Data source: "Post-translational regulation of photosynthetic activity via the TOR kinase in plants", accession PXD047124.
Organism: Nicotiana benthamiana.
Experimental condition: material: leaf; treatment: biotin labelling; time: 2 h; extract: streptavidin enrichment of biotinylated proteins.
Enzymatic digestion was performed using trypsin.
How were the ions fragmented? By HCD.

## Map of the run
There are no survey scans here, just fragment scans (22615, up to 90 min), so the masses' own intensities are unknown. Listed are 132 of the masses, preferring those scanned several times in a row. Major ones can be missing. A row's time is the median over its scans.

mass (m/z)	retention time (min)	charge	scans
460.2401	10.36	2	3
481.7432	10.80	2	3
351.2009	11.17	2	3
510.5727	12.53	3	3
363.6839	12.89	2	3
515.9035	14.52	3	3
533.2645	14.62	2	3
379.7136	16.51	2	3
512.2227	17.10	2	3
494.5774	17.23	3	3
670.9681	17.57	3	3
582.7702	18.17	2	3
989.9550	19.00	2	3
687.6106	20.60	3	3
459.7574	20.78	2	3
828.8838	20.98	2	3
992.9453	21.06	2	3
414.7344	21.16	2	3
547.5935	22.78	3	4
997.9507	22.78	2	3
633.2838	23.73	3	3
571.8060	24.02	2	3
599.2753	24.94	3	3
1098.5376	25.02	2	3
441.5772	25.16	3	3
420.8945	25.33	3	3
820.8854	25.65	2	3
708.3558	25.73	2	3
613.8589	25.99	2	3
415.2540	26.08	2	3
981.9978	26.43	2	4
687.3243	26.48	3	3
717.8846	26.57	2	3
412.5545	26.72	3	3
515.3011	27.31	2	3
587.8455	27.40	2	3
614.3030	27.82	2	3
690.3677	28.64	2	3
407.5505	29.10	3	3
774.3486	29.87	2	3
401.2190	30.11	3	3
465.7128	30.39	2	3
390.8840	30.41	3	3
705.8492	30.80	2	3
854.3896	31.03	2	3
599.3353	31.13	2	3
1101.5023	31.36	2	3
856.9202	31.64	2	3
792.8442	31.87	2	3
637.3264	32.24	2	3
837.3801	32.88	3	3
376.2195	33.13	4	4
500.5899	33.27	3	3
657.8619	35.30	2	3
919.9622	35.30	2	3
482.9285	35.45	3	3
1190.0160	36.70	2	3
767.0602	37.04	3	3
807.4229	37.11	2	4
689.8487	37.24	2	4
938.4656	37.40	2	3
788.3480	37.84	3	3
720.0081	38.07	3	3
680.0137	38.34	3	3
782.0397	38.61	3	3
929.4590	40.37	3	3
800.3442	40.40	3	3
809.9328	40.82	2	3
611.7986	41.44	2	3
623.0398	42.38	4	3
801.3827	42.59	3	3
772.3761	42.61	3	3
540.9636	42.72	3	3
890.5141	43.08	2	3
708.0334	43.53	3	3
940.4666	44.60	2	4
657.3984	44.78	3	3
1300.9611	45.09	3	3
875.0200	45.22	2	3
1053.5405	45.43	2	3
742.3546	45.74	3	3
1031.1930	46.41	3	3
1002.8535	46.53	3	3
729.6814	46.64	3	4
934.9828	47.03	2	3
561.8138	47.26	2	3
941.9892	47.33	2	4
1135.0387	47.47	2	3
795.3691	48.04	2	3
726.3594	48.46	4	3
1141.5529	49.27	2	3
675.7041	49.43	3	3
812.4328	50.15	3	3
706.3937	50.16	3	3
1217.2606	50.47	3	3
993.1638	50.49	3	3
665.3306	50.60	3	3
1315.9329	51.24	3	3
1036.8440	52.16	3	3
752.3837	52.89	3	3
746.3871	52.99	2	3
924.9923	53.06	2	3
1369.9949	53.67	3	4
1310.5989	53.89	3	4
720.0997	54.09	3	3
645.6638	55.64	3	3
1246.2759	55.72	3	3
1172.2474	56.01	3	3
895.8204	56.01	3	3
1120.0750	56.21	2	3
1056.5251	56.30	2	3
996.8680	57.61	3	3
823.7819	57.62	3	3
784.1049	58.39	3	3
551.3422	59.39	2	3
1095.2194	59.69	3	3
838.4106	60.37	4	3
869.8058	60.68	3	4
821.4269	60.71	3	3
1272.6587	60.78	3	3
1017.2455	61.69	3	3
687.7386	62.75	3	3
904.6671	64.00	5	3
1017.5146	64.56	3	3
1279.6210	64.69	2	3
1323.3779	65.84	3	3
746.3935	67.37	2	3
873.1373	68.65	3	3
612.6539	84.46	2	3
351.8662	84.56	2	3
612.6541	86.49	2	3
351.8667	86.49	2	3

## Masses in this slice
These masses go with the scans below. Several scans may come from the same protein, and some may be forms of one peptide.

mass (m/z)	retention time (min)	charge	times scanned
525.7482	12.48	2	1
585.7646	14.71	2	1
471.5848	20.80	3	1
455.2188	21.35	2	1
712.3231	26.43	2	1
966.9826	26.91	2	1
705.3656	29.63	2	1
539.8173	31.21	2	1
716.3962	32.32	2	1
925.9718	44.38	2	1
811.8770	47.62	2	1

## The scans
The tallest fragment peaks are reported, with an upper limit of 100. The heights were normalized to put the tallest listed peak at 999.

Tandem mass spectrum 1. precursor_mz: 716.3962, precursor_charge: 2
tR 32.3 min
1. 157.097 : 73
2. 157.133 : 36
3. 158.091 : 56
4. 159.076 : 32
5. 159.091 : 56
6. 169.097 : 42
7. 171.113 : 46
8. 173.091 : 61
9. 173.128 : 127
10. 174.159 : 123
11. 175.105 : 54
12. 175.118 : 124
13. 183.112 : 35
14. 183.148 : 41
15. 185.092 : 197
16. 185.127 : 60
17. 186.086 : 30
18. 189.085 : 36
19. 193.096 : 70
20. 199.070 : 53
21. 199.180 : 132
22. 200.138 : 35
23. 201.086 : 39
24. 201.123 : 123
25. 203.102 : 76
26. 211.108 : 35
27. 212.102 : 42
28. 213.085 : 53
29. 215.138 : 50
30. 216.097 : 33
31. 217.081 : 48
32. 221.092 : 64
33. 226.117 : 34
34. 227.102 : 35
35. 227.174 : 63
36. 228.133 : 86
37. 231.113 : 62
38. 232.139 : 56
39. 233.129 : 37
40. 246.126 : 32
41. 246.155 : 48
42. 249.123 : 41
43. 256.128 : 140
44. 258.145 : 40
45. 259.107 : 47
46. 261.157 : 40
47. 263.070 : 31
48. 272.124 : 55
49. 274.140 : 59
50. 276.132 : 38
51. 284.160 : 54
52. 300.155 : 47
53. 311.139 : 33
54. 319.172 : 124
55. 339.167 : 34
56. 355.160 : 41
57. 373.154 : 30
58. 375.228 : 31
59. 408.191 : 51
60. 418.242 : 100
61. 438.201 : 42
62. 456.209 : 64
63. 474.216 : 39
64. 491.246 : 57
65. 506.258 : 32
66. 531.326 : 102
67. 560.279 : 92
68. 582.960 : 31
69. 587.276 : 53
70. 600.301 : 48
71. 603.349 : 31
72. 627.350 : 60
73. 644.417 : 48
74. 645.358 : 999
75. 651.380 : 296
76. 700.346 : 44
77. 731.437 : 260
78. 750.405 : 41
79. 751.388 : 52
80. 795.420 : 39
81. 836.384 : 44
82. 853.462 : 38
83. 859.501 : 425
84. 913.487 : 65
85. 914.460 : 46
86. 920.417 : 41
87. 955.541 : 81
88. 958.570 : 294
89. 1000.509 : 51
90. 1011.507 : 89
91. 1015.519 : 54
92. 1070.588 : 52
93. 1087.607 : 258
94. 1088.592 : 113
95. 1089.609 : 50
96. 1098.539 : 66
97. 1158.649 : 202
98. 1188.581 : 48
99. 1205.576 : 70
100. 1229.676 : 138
Possible identities: {"TTAAEVQSLLVSGR": "high, 99%"}
From: Protein transport protein sec16 (LOC104227816, A0A1U7WER1, Nicotiana sylvestris)
Peak annotations: 175.118 (y1) | 232.139 (y2) | 319.172 (y3) | 418.242 (y4) | 531.326 (y5) | 644.417 (y6) | 731.437 (y7) | 859.501 (y8) | 958.570 (y9) | 1087.607 (y10) | 1158.649 (y11) | 1229.676 (y12) | 203.102 (b2) | 274.140 (b3) | 474.216 (b5) | 158.091 (y1-17) | 1070.588 (y10-17) | 185.092 (b2-18) | 256.128 (b3-18) | 456.209 (b5-18) | 175.105 (a2) | 272.124 (int AAE) | 300.155 (int AEV)

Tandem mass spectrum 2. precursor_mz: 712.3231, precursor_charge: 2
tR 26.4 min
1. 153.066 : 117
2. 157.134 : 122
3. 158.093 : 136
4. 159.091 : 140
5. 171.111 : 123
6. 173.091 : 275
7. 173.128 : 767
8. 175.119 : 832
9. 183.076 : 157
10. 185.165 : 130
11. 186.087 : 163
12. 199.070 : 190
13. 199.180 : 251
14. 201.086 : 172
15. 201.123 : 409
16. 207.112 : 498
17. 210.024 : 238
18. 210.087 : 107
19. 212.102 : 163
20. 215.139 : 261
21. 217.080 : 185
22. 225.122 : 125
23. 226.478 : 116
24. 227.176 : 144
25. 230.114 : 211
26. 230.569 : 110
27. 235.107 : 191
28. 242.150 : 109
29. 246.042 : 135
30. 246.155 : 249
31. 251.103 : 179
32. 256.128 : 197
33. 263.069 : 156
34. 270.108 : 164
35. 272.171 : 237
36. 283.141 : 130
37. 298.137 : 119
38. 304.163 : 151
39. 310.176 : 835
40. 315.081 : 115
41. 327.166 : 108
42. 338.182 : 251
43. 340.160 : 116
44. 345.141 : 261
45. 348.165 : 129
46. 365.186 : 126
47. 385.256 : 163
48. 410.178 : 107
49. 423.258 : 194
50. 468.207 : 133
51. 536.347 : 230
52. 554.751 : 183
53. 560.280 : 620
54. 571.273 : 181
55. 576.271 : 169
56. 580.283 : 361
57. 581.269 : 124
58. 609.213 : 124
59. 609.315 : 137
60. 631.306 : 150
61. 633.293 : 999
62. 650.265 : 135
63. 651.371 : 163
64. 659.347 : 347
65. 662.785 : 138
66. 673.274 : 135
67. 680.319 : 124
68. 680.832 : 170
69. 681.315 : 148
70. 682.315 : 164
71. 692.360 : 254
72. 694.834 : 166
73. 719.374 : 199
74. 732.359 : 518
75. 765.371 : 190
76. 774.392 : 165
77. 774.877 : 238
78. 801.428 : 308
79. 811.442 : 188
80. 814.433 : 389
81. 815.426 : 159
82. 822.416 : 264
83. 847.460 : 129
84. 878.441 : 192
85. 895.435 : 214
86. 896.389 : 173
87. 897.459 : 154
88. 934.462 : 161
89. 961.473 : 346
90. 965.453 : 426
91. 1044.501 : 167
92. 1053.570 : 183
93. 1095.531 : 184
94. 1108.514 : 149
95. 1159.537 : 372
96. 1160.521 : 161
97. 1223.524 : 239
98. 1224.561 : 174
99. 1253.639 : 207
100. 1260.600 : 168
Possible identities: {"VTDM(ox)M(ox)YDLIYK": "fairly high, 90%"}
From: Bifunctional aspartokinase/homoserine dehydrogenase, chloroplastic-like (LOC104226285, A0A1U7WD14, Nicotiana sylvestris)
Peak annotations: 310.176 (y2) | 423.258 (y3) | 536.347 (y4) | 651.371 (y5) | 814.433 (y6) | 961.473 (y7) | 1108.514 (y8) | 554.751 (y8^2) | 1223.524 (y9) | 662.785 (y10^2) | 201.123 (b2) | 1044.501 (y8-64) | 1159.537 (y9-64) | 298.137 (b3-18) | 173.128 (a2)

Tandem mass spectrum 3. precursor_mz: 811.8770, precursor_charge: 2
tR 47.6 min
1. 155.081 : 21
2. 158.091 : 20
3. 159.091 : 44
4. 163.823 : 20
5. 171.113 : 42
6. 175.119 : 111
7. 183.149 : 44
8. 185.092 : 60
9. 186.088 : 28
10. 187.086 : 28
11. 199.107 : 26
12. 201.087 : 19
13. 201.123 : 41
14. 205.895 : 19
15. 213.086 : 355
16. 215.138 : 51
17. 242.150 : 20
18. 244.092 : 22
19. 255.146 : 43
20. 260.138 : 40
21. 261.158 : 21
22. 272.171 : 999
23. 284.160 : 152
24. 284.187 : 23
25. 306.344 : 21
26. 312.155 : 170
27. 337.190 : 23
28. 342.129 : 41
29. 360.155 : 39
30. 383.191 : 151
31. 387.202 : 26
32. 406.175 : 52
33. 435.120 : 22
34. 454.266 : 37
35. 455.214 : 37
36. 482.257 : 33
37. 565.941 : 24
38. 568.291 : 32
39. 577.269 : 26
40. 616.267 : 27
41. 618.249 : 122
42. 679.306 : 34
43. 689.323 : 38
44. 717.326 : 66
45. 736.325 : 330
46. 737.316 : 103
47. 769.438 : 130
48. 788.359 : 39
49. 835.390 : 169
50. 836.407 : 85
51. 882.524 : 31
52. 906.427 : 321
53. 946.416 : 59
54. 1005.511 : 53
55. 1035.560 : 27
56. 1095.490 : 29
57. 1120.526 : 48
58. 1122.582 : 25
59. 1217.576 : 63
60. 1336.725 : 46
Possible identities: {"(pyro)-QFFPDVAVGYEDPR": "high, 99%"}
From: Spermidine synthase (O48660, Nicotiana sylvestris)
Peak annotations: 175.119 (y1) | 272.171 (y2) | 387.202 (y3) | 679.306 (y5) | 736.325 (y6) | 835.390 (y7) | 906.427 (y8) | 1005.511 (y9) | 1120.526 (y10) | 1217.576 (y11) | 406.175 (b3) | 618.249 (b5) | 717.326 (b6) | 788.359 (b7) | 158.091 (y1-17) | 255.146 (y2-17) | 689.323 (a6) | 171.113 (int VA) | 185.092 (int PD-28) | 213.086 (int PD) | 312.155 (int PDV) | 342.129 (int EDP) | 360.155 (int FPD) | 383.191 (int PDVA) | 482.257 (int PDVAV)

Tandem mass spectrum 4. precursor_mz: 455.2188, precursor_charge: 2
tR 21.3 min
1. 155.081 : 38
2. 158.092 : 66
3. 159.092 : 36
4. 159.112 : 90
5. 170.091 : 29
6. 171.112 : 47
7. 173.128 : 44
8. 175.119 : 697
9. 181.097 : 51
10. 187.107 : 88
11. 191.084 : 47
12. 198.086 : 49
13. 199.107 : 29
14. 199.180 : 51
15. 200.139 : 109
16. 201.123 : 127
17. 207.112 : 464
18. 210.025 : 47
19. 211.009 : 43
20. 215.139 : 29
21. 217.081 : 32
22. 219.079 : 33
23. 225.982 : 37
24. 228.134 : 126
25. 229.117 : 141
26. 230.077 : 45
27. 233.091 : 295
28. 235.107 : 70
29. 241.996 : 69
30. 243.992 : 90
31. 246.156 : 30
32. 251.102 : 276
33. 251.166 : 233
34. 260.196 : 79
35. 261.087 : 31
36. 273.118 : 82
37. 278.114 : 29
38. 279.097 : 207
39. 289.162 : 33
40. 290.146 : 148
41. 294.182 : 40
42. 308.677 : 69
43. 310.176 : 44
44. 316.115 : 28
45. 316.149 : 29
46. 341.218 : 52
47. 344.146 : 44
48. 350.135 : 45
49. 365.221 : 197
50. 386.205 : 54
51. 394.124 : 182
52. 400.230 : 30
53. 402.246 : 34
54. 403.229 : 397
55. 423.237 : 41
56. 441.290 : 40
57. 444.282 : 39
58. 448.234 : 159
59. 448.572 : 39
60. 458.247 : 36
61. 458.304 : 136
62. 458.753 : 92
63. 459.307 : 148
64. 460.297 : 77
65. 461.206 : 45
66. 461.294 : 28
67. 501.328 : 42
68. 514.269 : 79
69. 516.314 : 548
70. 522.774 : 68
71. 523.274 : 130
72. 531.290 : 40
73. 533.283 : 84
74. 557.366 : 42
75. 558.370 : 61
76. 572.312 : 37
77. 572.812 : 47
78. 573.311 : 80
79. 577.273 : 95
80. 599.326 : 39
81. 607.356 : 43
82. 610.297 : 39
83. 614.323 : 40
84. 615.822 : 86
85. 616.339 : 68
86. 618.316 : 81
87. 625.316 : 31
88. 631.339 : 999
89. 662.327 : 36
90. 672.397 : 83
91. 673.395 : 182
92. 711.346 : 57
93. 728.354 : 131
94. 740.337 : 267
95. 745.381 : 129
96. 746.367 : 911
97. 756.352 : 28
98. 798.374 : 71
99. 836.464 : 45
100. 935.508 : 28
Possible identities: {"YDDIVER": "high, 99%"}
From: ABC-type xenobiotic transporter (LOC104245588, A0A1U7Y5W7, Nicotiana sylvestris)
Peak annotations: 175.119 (y1) | 403.229 (y3) | 516.314 (y4) | 631.339 (y5) | 746.367 (y6) | 279.097 (b2) | 394.124 (b3) | 158.092 (y1-17) | 386.205 (y3-17) | 728.354 (y6-18) | 261.087 (b2-18) | 251.102 (a2) | 201.123 (int DI-28) | 229.117 (int DI) | 344.146 (int DDI)

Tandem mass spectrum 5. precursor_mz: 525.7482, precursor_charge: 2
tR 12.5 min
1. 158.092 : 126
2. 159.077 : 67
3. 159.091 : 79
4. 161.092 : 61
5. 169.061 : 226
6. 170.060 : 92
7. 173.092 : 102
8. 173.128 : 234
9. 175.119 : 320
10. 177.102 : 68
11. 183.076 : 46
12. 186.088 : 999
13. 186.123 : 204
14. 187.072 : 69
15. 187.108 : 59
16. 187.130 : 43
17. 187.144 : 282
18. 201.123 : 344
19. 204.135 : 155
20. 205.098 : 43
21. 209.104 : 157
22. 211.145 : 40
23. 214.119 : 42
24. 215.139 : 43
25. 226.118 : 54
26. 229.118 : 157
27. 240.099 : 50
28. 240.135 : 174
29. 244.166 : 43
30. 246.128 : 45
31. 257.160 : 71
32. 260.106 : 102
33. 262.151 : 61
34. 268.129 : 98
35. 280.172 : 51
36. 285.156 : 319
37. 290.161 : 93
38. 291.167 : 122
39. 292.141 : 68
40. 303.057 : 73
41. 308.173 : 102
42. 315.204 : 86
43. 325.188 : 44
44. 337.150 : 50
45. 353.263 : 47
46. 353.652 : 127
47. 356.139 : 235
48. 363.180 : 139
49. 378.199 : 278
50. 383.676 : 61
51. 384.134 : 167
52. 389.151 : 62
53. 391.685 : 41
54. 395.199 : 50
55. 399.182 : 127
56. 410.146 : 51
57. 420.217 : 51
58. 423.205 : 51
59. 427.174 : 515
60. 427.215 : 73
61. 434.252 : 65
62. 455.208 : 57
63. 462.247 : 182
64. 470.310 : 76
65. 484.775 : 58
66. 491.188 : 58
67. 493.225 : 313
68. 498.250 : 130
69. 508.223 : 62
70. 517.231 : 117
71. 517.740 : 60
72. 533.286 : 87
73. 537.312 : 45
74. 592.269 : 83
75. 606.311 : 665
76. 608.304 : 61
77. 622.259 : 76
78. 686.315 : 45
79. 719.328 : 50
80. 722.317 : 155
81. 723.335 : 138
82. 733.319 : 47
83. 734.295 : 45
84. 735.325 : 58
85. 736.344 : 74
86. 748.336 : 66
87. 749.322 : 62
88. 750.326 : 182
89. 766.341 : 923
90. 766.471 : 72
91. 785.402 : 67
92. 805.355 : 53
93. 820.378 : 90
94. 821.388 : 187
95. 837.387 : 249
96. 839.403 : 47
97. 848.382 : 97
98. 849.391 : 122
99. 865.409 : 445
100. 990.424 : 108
Possible identities: {"ANVC(cam)LDSSGK": "high, 99%"}
From: ACT domain-containing protein ACR (LOC104214779, A0A1U7VCY6, Nicotiana sylvestris)
Peak annotations: 204.135 (y2) | 291.167 (y3) | 378.199 (y4) | 493.225 (y5) | 606.311 (y6) | 766.341 (y7) | 383.676 (y7^2) | 865.409 (y8) | 186.088 (b2) | 285.156 (b3) | 186.123 (y2-18) | 187.108 (y2-17) | 748.336 (y7-18) | 749.322 (y7-17) | 848.382 (y8-17) | 169.061 (b2-17) | 268.129 (b3-17) | 427.174 (b4-18) | 158.092 (a2) | 257.160 (a3) | 517.231 (p-17^2) | 201.123 (int LD-28) | 214.119 (int NV) | 229.118 (int LD) | 260.106 (int VC(cam)) | 389.151 (int C(cam)LD)

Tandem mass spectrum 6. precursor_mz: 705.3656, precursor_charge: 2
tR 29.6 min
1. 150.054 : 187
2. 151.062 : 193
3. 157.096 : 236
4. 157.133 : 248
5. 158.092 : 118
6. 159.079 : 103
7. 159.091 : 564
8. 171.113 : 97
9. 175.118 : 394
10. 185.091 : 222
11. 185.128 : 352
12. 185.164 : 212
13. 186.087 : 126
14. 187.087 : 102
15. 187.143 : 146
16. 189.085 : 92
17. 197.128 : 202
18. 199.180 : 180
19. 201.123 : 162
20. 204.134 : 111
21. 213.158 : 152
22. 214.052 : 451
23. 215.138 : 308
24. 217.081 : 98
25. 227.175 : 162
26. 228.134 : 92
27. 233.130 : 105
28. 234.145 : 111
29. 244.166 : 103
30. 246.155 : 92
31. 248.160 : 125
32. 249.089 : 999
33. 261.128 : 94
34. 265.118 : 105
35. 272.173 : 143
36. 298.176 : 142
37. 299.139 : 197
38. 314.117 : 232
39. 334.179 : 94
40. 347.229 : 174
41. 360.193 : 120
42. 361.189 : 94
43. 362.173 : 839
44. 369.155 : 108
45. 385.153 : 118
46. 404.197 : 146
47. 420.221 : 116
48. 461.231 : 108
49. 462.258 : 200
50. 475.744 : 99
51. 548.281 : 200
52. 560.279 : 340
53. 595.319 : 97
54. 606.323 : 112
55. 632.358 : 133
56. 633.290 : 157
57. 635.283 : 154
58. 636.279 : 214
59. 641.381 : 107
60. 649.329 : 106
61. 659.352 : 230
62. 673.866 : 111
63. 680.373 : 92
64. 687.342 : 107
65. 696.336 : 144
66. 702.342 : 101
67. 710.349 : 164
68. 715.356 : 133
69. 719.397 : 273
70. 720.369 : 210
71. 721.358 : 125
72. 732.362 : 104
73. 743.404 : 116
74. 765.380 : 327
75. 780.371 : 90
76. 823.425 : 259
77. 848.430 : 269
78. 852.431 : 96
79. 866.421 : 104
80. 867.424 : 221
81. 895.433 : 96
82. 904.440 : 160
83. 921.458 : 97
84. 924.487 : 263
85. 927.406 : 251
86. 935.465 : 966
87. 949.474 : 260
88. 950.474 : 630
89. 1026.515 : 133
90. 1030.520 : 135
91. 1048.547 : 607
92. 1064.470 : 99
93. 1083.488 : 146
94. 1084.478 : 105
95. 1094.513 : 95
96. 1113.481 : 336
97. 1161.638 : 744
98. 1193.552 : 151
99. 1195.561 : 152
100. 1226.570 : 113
Possible identities: {"TM(ox)LLSESGIDLSK": "high, 99%"}
From: Bifunctional aspartokinase/homoserine dehydrogenase, chloroplastic-like (LOC104226285, A0A1U7WD14, Nicotiana sylvestris)
Peak annotations: 234.145 (y2) | 347.229 (y3) | 462.258 (y4) | 632.358 (y6) | 719.397 (y7) | 360.193 (y7^2) | 848.430 (y8) | 935.465 (y9) | 1048.547 (y10) | 1161.638 (y11) | 249.089 (b2) | 362.173 (b3) | 185.091 (b2-64) | 298.176 (b3-64) | 334.179 (a3)

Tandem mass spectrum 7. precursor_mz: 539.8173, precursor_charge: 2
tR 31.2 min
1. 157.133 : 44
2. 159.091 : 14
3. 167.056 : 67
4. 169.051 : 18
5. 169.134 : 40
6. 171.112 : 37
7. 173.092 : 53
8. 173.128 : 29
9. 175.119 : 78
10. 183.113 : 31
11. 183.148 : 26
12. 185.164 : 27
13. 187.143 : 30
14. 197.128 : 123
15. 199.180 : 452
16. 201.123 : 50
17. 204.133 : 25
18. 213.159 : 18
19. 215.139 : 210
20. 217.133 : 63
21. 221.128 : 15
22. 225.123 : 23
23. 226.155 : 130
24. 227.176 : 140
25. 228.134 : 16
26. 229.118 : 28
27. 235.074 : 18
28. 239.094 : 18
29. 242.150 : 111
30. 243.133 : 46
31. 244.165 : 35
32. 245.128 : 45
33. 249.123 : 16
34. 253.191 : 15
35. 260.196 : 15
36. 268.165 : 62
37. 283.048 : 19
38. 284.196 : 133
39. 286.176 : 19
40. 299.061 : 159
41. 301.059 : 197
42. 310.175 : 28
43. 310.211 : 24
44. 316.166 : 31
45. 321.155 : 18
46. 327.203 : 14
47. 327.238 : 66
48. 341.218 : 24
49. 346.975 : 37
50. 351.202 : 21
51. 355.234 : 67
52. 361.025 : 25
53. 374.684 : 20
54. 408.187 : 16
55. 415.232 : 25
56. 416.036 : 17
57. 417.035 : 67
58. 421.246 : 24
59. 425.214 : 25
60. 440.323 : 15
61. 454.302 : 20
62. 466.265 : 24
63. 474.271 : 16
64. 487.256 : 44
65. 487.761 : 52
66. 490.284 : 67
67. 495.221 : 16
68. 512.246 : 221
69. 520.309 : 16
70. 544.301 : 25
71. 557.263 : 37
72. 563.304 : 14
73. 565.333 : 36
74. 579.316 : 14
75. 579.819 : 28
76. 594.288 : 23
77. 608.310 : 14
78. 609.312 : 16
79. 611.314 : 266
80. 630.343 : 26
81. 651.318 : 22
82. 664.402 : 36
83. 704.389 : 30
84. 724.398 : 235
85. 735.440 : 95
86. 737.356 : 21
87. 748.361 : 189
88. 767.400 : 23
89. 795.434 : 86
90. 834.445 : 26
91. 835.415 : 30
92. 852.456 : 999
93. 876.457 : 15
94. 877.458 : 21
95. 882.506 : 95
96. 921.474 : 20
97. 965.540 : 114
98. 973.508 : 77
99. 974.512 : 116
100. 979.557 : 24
Possible identities: {"VPFAVVGVYK": "fairly high, 90%"}
From: anthranilate phosphoribosyltransferase (LOC104219645, A0A1U7W1Z3, Nicotiana sylvestris)
Peak annotations: 310.175 (y2) | 466.265 (y4) | 565.333 (y5) | 664.402 (y6) | 735.440 (y7) | 882.506 (y8) | 979.557 (y9) | 490.284 (y9^2) | 197.128 (b2) | 415.232 (b4) | 169.134 (a2)
Looks chimeric with: EILTALPKPGGGEFGK [z=3] - 204.133 (y2) | 243.133 (b2) | 351.202 (y3) | 594.288 (y6) | 748.361 (y8) | 876.457 (y9) | 973.508 (y10)

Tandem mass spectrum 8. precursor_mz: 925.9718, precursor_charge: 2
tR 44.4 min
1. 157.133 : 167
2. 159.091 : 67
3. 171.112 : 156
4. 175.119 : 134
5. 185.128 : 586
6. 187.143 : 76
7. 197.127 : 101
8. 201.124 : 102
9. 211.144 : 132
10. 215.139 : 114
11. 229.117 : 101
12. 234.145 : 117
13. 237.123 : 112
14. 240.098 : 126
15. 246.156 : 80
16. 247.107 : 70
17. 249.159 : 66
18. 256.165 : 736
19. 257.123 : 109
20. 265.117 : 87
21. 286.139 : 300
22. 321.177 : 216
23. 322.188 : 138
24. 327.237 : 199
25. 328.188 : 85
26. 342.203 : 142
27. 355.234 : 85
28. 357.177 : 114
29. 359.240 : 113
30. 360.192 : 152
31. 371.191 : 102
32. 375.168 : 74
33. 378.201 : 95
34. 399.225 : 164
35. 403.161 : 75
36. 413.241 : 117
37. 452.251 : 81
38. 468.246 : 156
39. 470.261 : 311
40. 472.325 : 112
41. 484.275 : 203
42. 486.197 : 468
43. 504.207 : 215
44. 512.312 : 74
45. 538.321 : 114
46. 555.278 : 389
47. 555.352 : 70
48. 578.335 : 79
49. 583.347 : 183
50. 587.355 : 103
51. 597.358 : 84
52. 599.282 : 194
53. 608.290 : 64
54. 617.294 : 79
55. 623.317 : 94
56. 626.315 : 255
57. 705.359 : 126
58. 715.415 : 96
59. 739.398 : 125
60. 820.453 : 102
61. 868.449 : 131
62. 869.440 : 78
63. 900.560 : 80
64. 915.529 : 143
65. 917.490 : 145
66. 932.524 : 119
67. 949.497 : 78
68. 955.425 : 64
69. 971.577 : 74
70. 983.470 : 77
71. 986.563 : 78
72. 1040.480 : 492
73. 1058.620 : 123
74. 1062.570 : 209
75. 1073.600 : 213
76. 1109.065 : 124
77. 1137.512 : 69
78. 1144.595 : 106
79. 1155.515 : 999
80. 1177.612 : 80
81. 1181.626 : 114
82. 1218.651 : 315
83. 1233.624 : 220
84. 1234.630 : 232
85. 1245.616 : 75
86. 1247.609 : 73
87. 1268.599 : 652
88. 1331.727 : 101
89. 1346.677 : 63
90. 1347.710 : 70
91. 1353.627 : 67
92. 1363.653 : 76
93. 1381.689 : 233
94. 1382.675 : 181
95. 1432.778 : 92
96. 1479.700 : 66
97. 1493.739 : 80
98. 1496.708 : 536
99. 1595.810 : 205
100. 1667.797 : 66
Possible identities: {"LAAVDLLDGDELASFSSK": "high, 99%"}
From: Bifunctional aspartokinase/homoserine dehydrogenase, chloroplastic-like (LOC104226285, A0A1U7WD14, Nicotiana sylvestris)
Peak annotations: 234.145 (y2) | 321.177 (y3) | 468.246 (y4) | 555.278 (y5) | 626.315 (y6) | 739.398 (y7) | 868.449 (y8) | 983.470 (y9) | 1040.480 (y10) | 1155.515 (y11) | 1268.599 (y12) | 1381.689 (y13) | 1496.708 (y14) | 869.440 (y17^2) | 185.128 (b2) | 256.165 (b3) | 355.234 (b4) | 470.261 (b5) | 583.347 (b6) | 1137.512 (y11-18) | 1479.700 (y14-17) | 452.251 (b5-18) | 157.133 (a2) | 327.237 (a4) | 555.352 (a6) | 171.112 (int AV) | 201.124 (int DL-28) | 229.117 (int DL) | 286.139 (int AVD) | 328.188 (int VDL) | 342.203 (int DLL) | 357.177 (int AAVD) | 399.225 (int AVDL)

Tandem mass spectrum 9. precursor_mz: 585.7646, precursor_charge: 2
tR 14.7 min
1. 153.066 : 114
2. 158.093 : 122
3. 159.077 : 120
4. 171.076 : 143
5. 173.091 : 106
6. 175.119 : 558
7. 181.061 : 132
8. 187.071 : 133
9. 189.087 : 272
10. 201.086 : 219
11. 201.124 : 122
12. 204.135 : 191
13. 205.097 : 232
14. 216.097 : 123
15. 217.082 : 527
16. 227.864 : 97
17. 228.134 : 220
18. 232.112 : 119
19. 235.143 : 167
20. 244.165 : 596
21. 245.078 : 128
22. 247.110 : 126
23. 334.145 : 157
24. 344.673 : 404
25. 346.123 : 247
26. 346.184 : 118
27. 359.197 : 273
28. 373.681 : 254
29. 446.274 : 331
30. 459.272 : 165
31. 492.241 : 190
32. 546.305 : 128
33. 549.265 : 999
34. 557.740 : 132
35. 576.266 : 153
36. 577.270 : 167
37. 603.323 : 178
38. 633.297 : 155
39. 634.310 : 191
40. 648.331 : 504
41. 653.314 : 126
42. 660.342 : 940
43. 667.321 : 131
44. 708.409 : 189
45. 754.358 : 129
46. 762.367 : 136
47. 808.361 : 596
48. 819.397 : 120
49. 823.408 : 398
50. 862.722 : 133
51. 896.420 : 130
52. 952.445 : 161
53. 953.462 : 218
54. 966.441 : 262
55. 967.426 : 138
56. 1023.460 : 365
Possible identities: {"FGGTC(cam)VGTSER": "high, 99%"}
From: Bifunctional aspartokinase/homoserine dehydrogenase, chloroplastic-like (LOC104226285, A0A1U7WD14, Nicotiana sylvestris)
Peak annotations: 175.119 (y1) | 492.241 (y4) | 549.265 (y5) | 648.331 (y6) | 808.361 (y7) | 966.441 (y9) | 1023.460 (y10) | 205.097 (b2) | 158.093 (y1-17) | 216.097 (int GGT)

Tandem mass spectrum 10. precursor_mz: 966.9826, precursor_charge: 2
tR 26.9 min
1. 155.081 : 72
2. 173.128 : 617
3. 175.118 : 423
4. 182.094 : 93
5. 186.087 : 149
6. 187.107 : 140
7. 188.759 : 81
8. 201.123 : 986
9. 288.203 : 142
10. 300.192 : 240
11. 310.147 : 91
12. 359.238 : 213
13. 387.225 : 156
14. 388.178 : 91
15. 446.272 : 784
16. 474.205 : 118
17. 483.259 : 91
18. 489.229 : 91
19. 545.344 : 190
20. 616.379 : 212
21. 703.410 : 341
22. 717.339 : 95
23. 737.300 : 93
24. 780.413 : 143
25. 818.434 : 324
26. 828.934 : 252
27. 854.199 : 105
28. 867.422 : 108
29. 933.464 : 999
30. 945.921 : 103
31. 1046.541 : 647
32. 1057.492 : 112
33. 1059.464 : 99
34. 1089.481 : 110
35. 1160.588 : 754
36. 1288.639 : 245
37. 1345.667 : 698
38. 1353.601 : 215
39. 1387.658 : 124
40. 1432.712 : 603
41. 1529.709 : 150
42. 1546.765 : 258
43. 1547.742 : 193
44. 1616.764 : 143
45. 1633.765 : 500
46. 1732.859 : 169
Possible identities: {"TVVSNSGQNLDDSAVSALR": "high, 99%"}
From: Protein YLS9 (LOC104233741, A0A1U7XGA6, Nicotiana sylvestris)
Peak annotations: 175.118 (y1) | 288.203 (y2) | 359.238 (y3) | 446.272 (y4) | 545.344 (y5) | 616.379 (y6) | 703.410 (y7) | 818.434 (y8) | 933.464 (y9) | 1046.541 (y10) | 1160.588 (y11) | 1288.639 (y12) | 1345.667 (y13) | 1432.712 (y14) | 1546.765 (y15) | 1633.765 (y16) | 1732.859 (y17) | 201.123 (b2) | 300.192 (b3) | 387.225 (b4) | 1529.709 (y15-17) | 1616.764 (y16-17) | 483.259 (b5-18) | 173.128 (a2) | 186.087 (int GQ) | 187.107 (int VS)

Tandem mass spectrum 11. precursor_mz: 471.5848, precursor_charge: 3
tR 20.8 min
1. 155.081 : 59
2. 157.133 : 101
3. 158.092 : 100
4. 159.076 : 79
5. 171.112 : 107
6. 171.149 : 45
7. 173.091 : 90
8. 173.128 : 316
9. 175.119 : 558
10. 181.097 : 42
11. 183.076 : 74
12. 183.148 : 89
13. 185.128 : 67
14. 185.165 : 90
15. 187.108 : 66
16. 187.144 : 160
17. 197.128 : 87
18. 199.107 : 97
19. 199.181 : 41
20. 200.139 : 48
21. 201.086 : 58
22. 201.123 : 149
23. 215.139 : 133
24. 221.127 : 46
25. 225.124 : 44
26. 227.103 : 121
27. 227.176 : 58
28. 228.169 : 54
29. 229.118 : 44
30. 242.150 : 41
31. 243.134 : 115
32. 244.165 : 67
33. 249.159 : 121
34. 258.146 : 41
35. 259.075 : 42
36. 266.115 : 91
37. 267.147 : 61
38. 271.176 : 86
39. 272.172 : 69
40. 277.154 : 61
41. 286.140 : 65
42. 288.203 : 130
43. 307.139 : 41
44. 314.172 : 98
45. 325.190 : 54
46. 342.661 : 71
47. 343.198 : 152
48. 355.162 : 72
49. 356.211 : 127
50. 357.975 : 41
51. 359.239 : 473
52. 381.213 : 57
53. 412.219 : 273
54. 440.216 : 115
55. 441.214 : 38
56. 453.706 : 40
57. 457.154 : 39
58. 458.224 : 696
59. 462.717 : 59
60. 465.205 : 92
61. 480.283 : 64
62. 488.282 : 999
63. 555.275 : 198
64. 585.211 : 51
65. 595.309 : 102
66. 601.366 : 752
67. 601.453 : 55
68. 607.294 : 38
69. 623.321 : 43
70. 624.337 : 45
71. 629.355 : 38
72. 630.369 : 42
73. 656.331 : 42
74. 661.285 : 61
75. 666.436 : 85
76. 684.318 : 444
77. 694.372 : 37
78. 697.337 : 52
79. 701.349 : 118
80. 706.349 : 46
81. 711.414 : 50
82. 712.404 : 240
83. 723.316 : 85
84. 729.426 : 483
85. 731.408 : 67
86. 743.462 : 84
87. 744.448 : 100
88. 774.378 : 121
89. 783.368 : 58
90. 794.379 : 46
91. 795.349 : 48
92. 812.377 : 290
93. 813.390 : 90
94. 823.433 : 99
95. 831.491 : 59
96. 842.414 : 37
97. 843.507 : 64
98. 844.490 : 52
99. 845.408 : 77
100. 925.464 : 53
Possible identities: {"KVDDPEQLEAIR": "high, 99%"}
From: ACT domain-containing protein ACR (LOC104214779, A0A1U7VCY6, Nicotiana sylvestris)
Peak annotations: 175.119 (y1) | 288.203 (y2) | 359.239 (y3) | 488.282 (y4) | 601.366 (y5) | 729.426 (y6) | 228.169 (b2) | 343.198 (b3) | 458.224 (b4) | 555.275 (b5) | 684.318 (b6) | 342.661 (b6^2) | 812.377 (b7) | 925.464 (b8) | 158.092 (y1-17) | 271.176 (y2-17) | 711.414 (y6-18) | 712.404 (y6-17) | 356.211 (y6-18^2) | 325.190 (b3-18) | 440.216 (b4-18) | 795.349 (b7-17) | 157.133 (int AI-28) | 173.091 (int EA-28) | 183.076 (int EA-18) | 185.128 (int AI) | 199.107 (int PE-28) | 201.086 (int EA) | 215.139 (int LE-28) | 225.124 (int LE-18) | 227.103 (int PE) | 242.150 (int QL) | 243.134 (int LE) | 314.172 (int LEA) | 355.162 (int PEQ) | 457.154 (int DDPE)

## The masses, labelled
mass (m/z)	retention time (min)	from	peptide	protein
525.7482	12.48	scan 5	ANVC(cam)LDSSGK	ACT domain-containing protein ACR (A0A1U7VCY6)
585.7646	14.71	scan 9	FGGTC(cam)VGTSER	Bifunctional aspartokinase/homoserine dehydrogenase, chloroplastic-like (A0A1U7WD14)
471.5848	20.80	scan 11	KVDDPEQLEAIR	ACT domain-containing protein ACR (A0A1U7VCY6)
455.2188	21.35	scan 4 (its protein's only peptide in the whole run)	YDDIVER	ABC-type xenobiotic transporter (A0A1U7Y5W7) (rests on one peptide)
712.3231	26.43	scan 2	VTDM(ox)M(ox)YDLIYK	Bifunctional aspartokinase/homoserine dehydrogenase, chloroplastic-like (A0A1U7WD14)
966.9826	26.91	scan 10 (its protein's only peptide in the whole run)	TVVSNSGQNLDDSAVSALR	Protein YLS9 (A0A1U7XGA6) (rests on one peptide)
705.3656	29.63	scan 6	TM(ox)LLSESGIDLSK	Bifunctional aspartokinase/homoserine dehydrogenase, chloroplastic-like (A0A1U7WD14)
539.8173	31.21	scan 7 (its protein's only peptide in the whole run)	VPFAVVGVYK	anthranilate phosphoribosyltransferase (A0A1U7W1Z3) (rests on one peptide)
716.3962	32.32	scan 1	TTAAEVQSLLVSGR	Protein transport protein sec16 (A0A1U7WER1)
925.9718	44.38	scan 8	LAAVDLLDGDELASFSSK	Bifunctional aspartokinase/homoserine dehydrogenase, chloroplastic-like (A0A1U7WD14)
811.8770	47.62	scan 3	(pyro)-QFFPDVAVGYEDPR	Spermidine synthase (O48660)

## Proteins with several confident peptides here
- Scans 2, 6, 8 and 9: 4 peptides of Bifunctional aspartokinase/homoserine dehydrogenase, chloroplastic-like (LOC104226285, A0A1U7WD14, Nicotiana sylvestris). These scans cover residues 95-105, 131-141, 162-179 and 604-616 of its 919 residues.
- Scans 5 and 11: 2 peptides of ACT domain-containing protein ACR (LOC104214779, A0A1U7VCY6, Nicotiana sylvestris). These scans cover residues 124-133 and 147-158 of its 287 residues.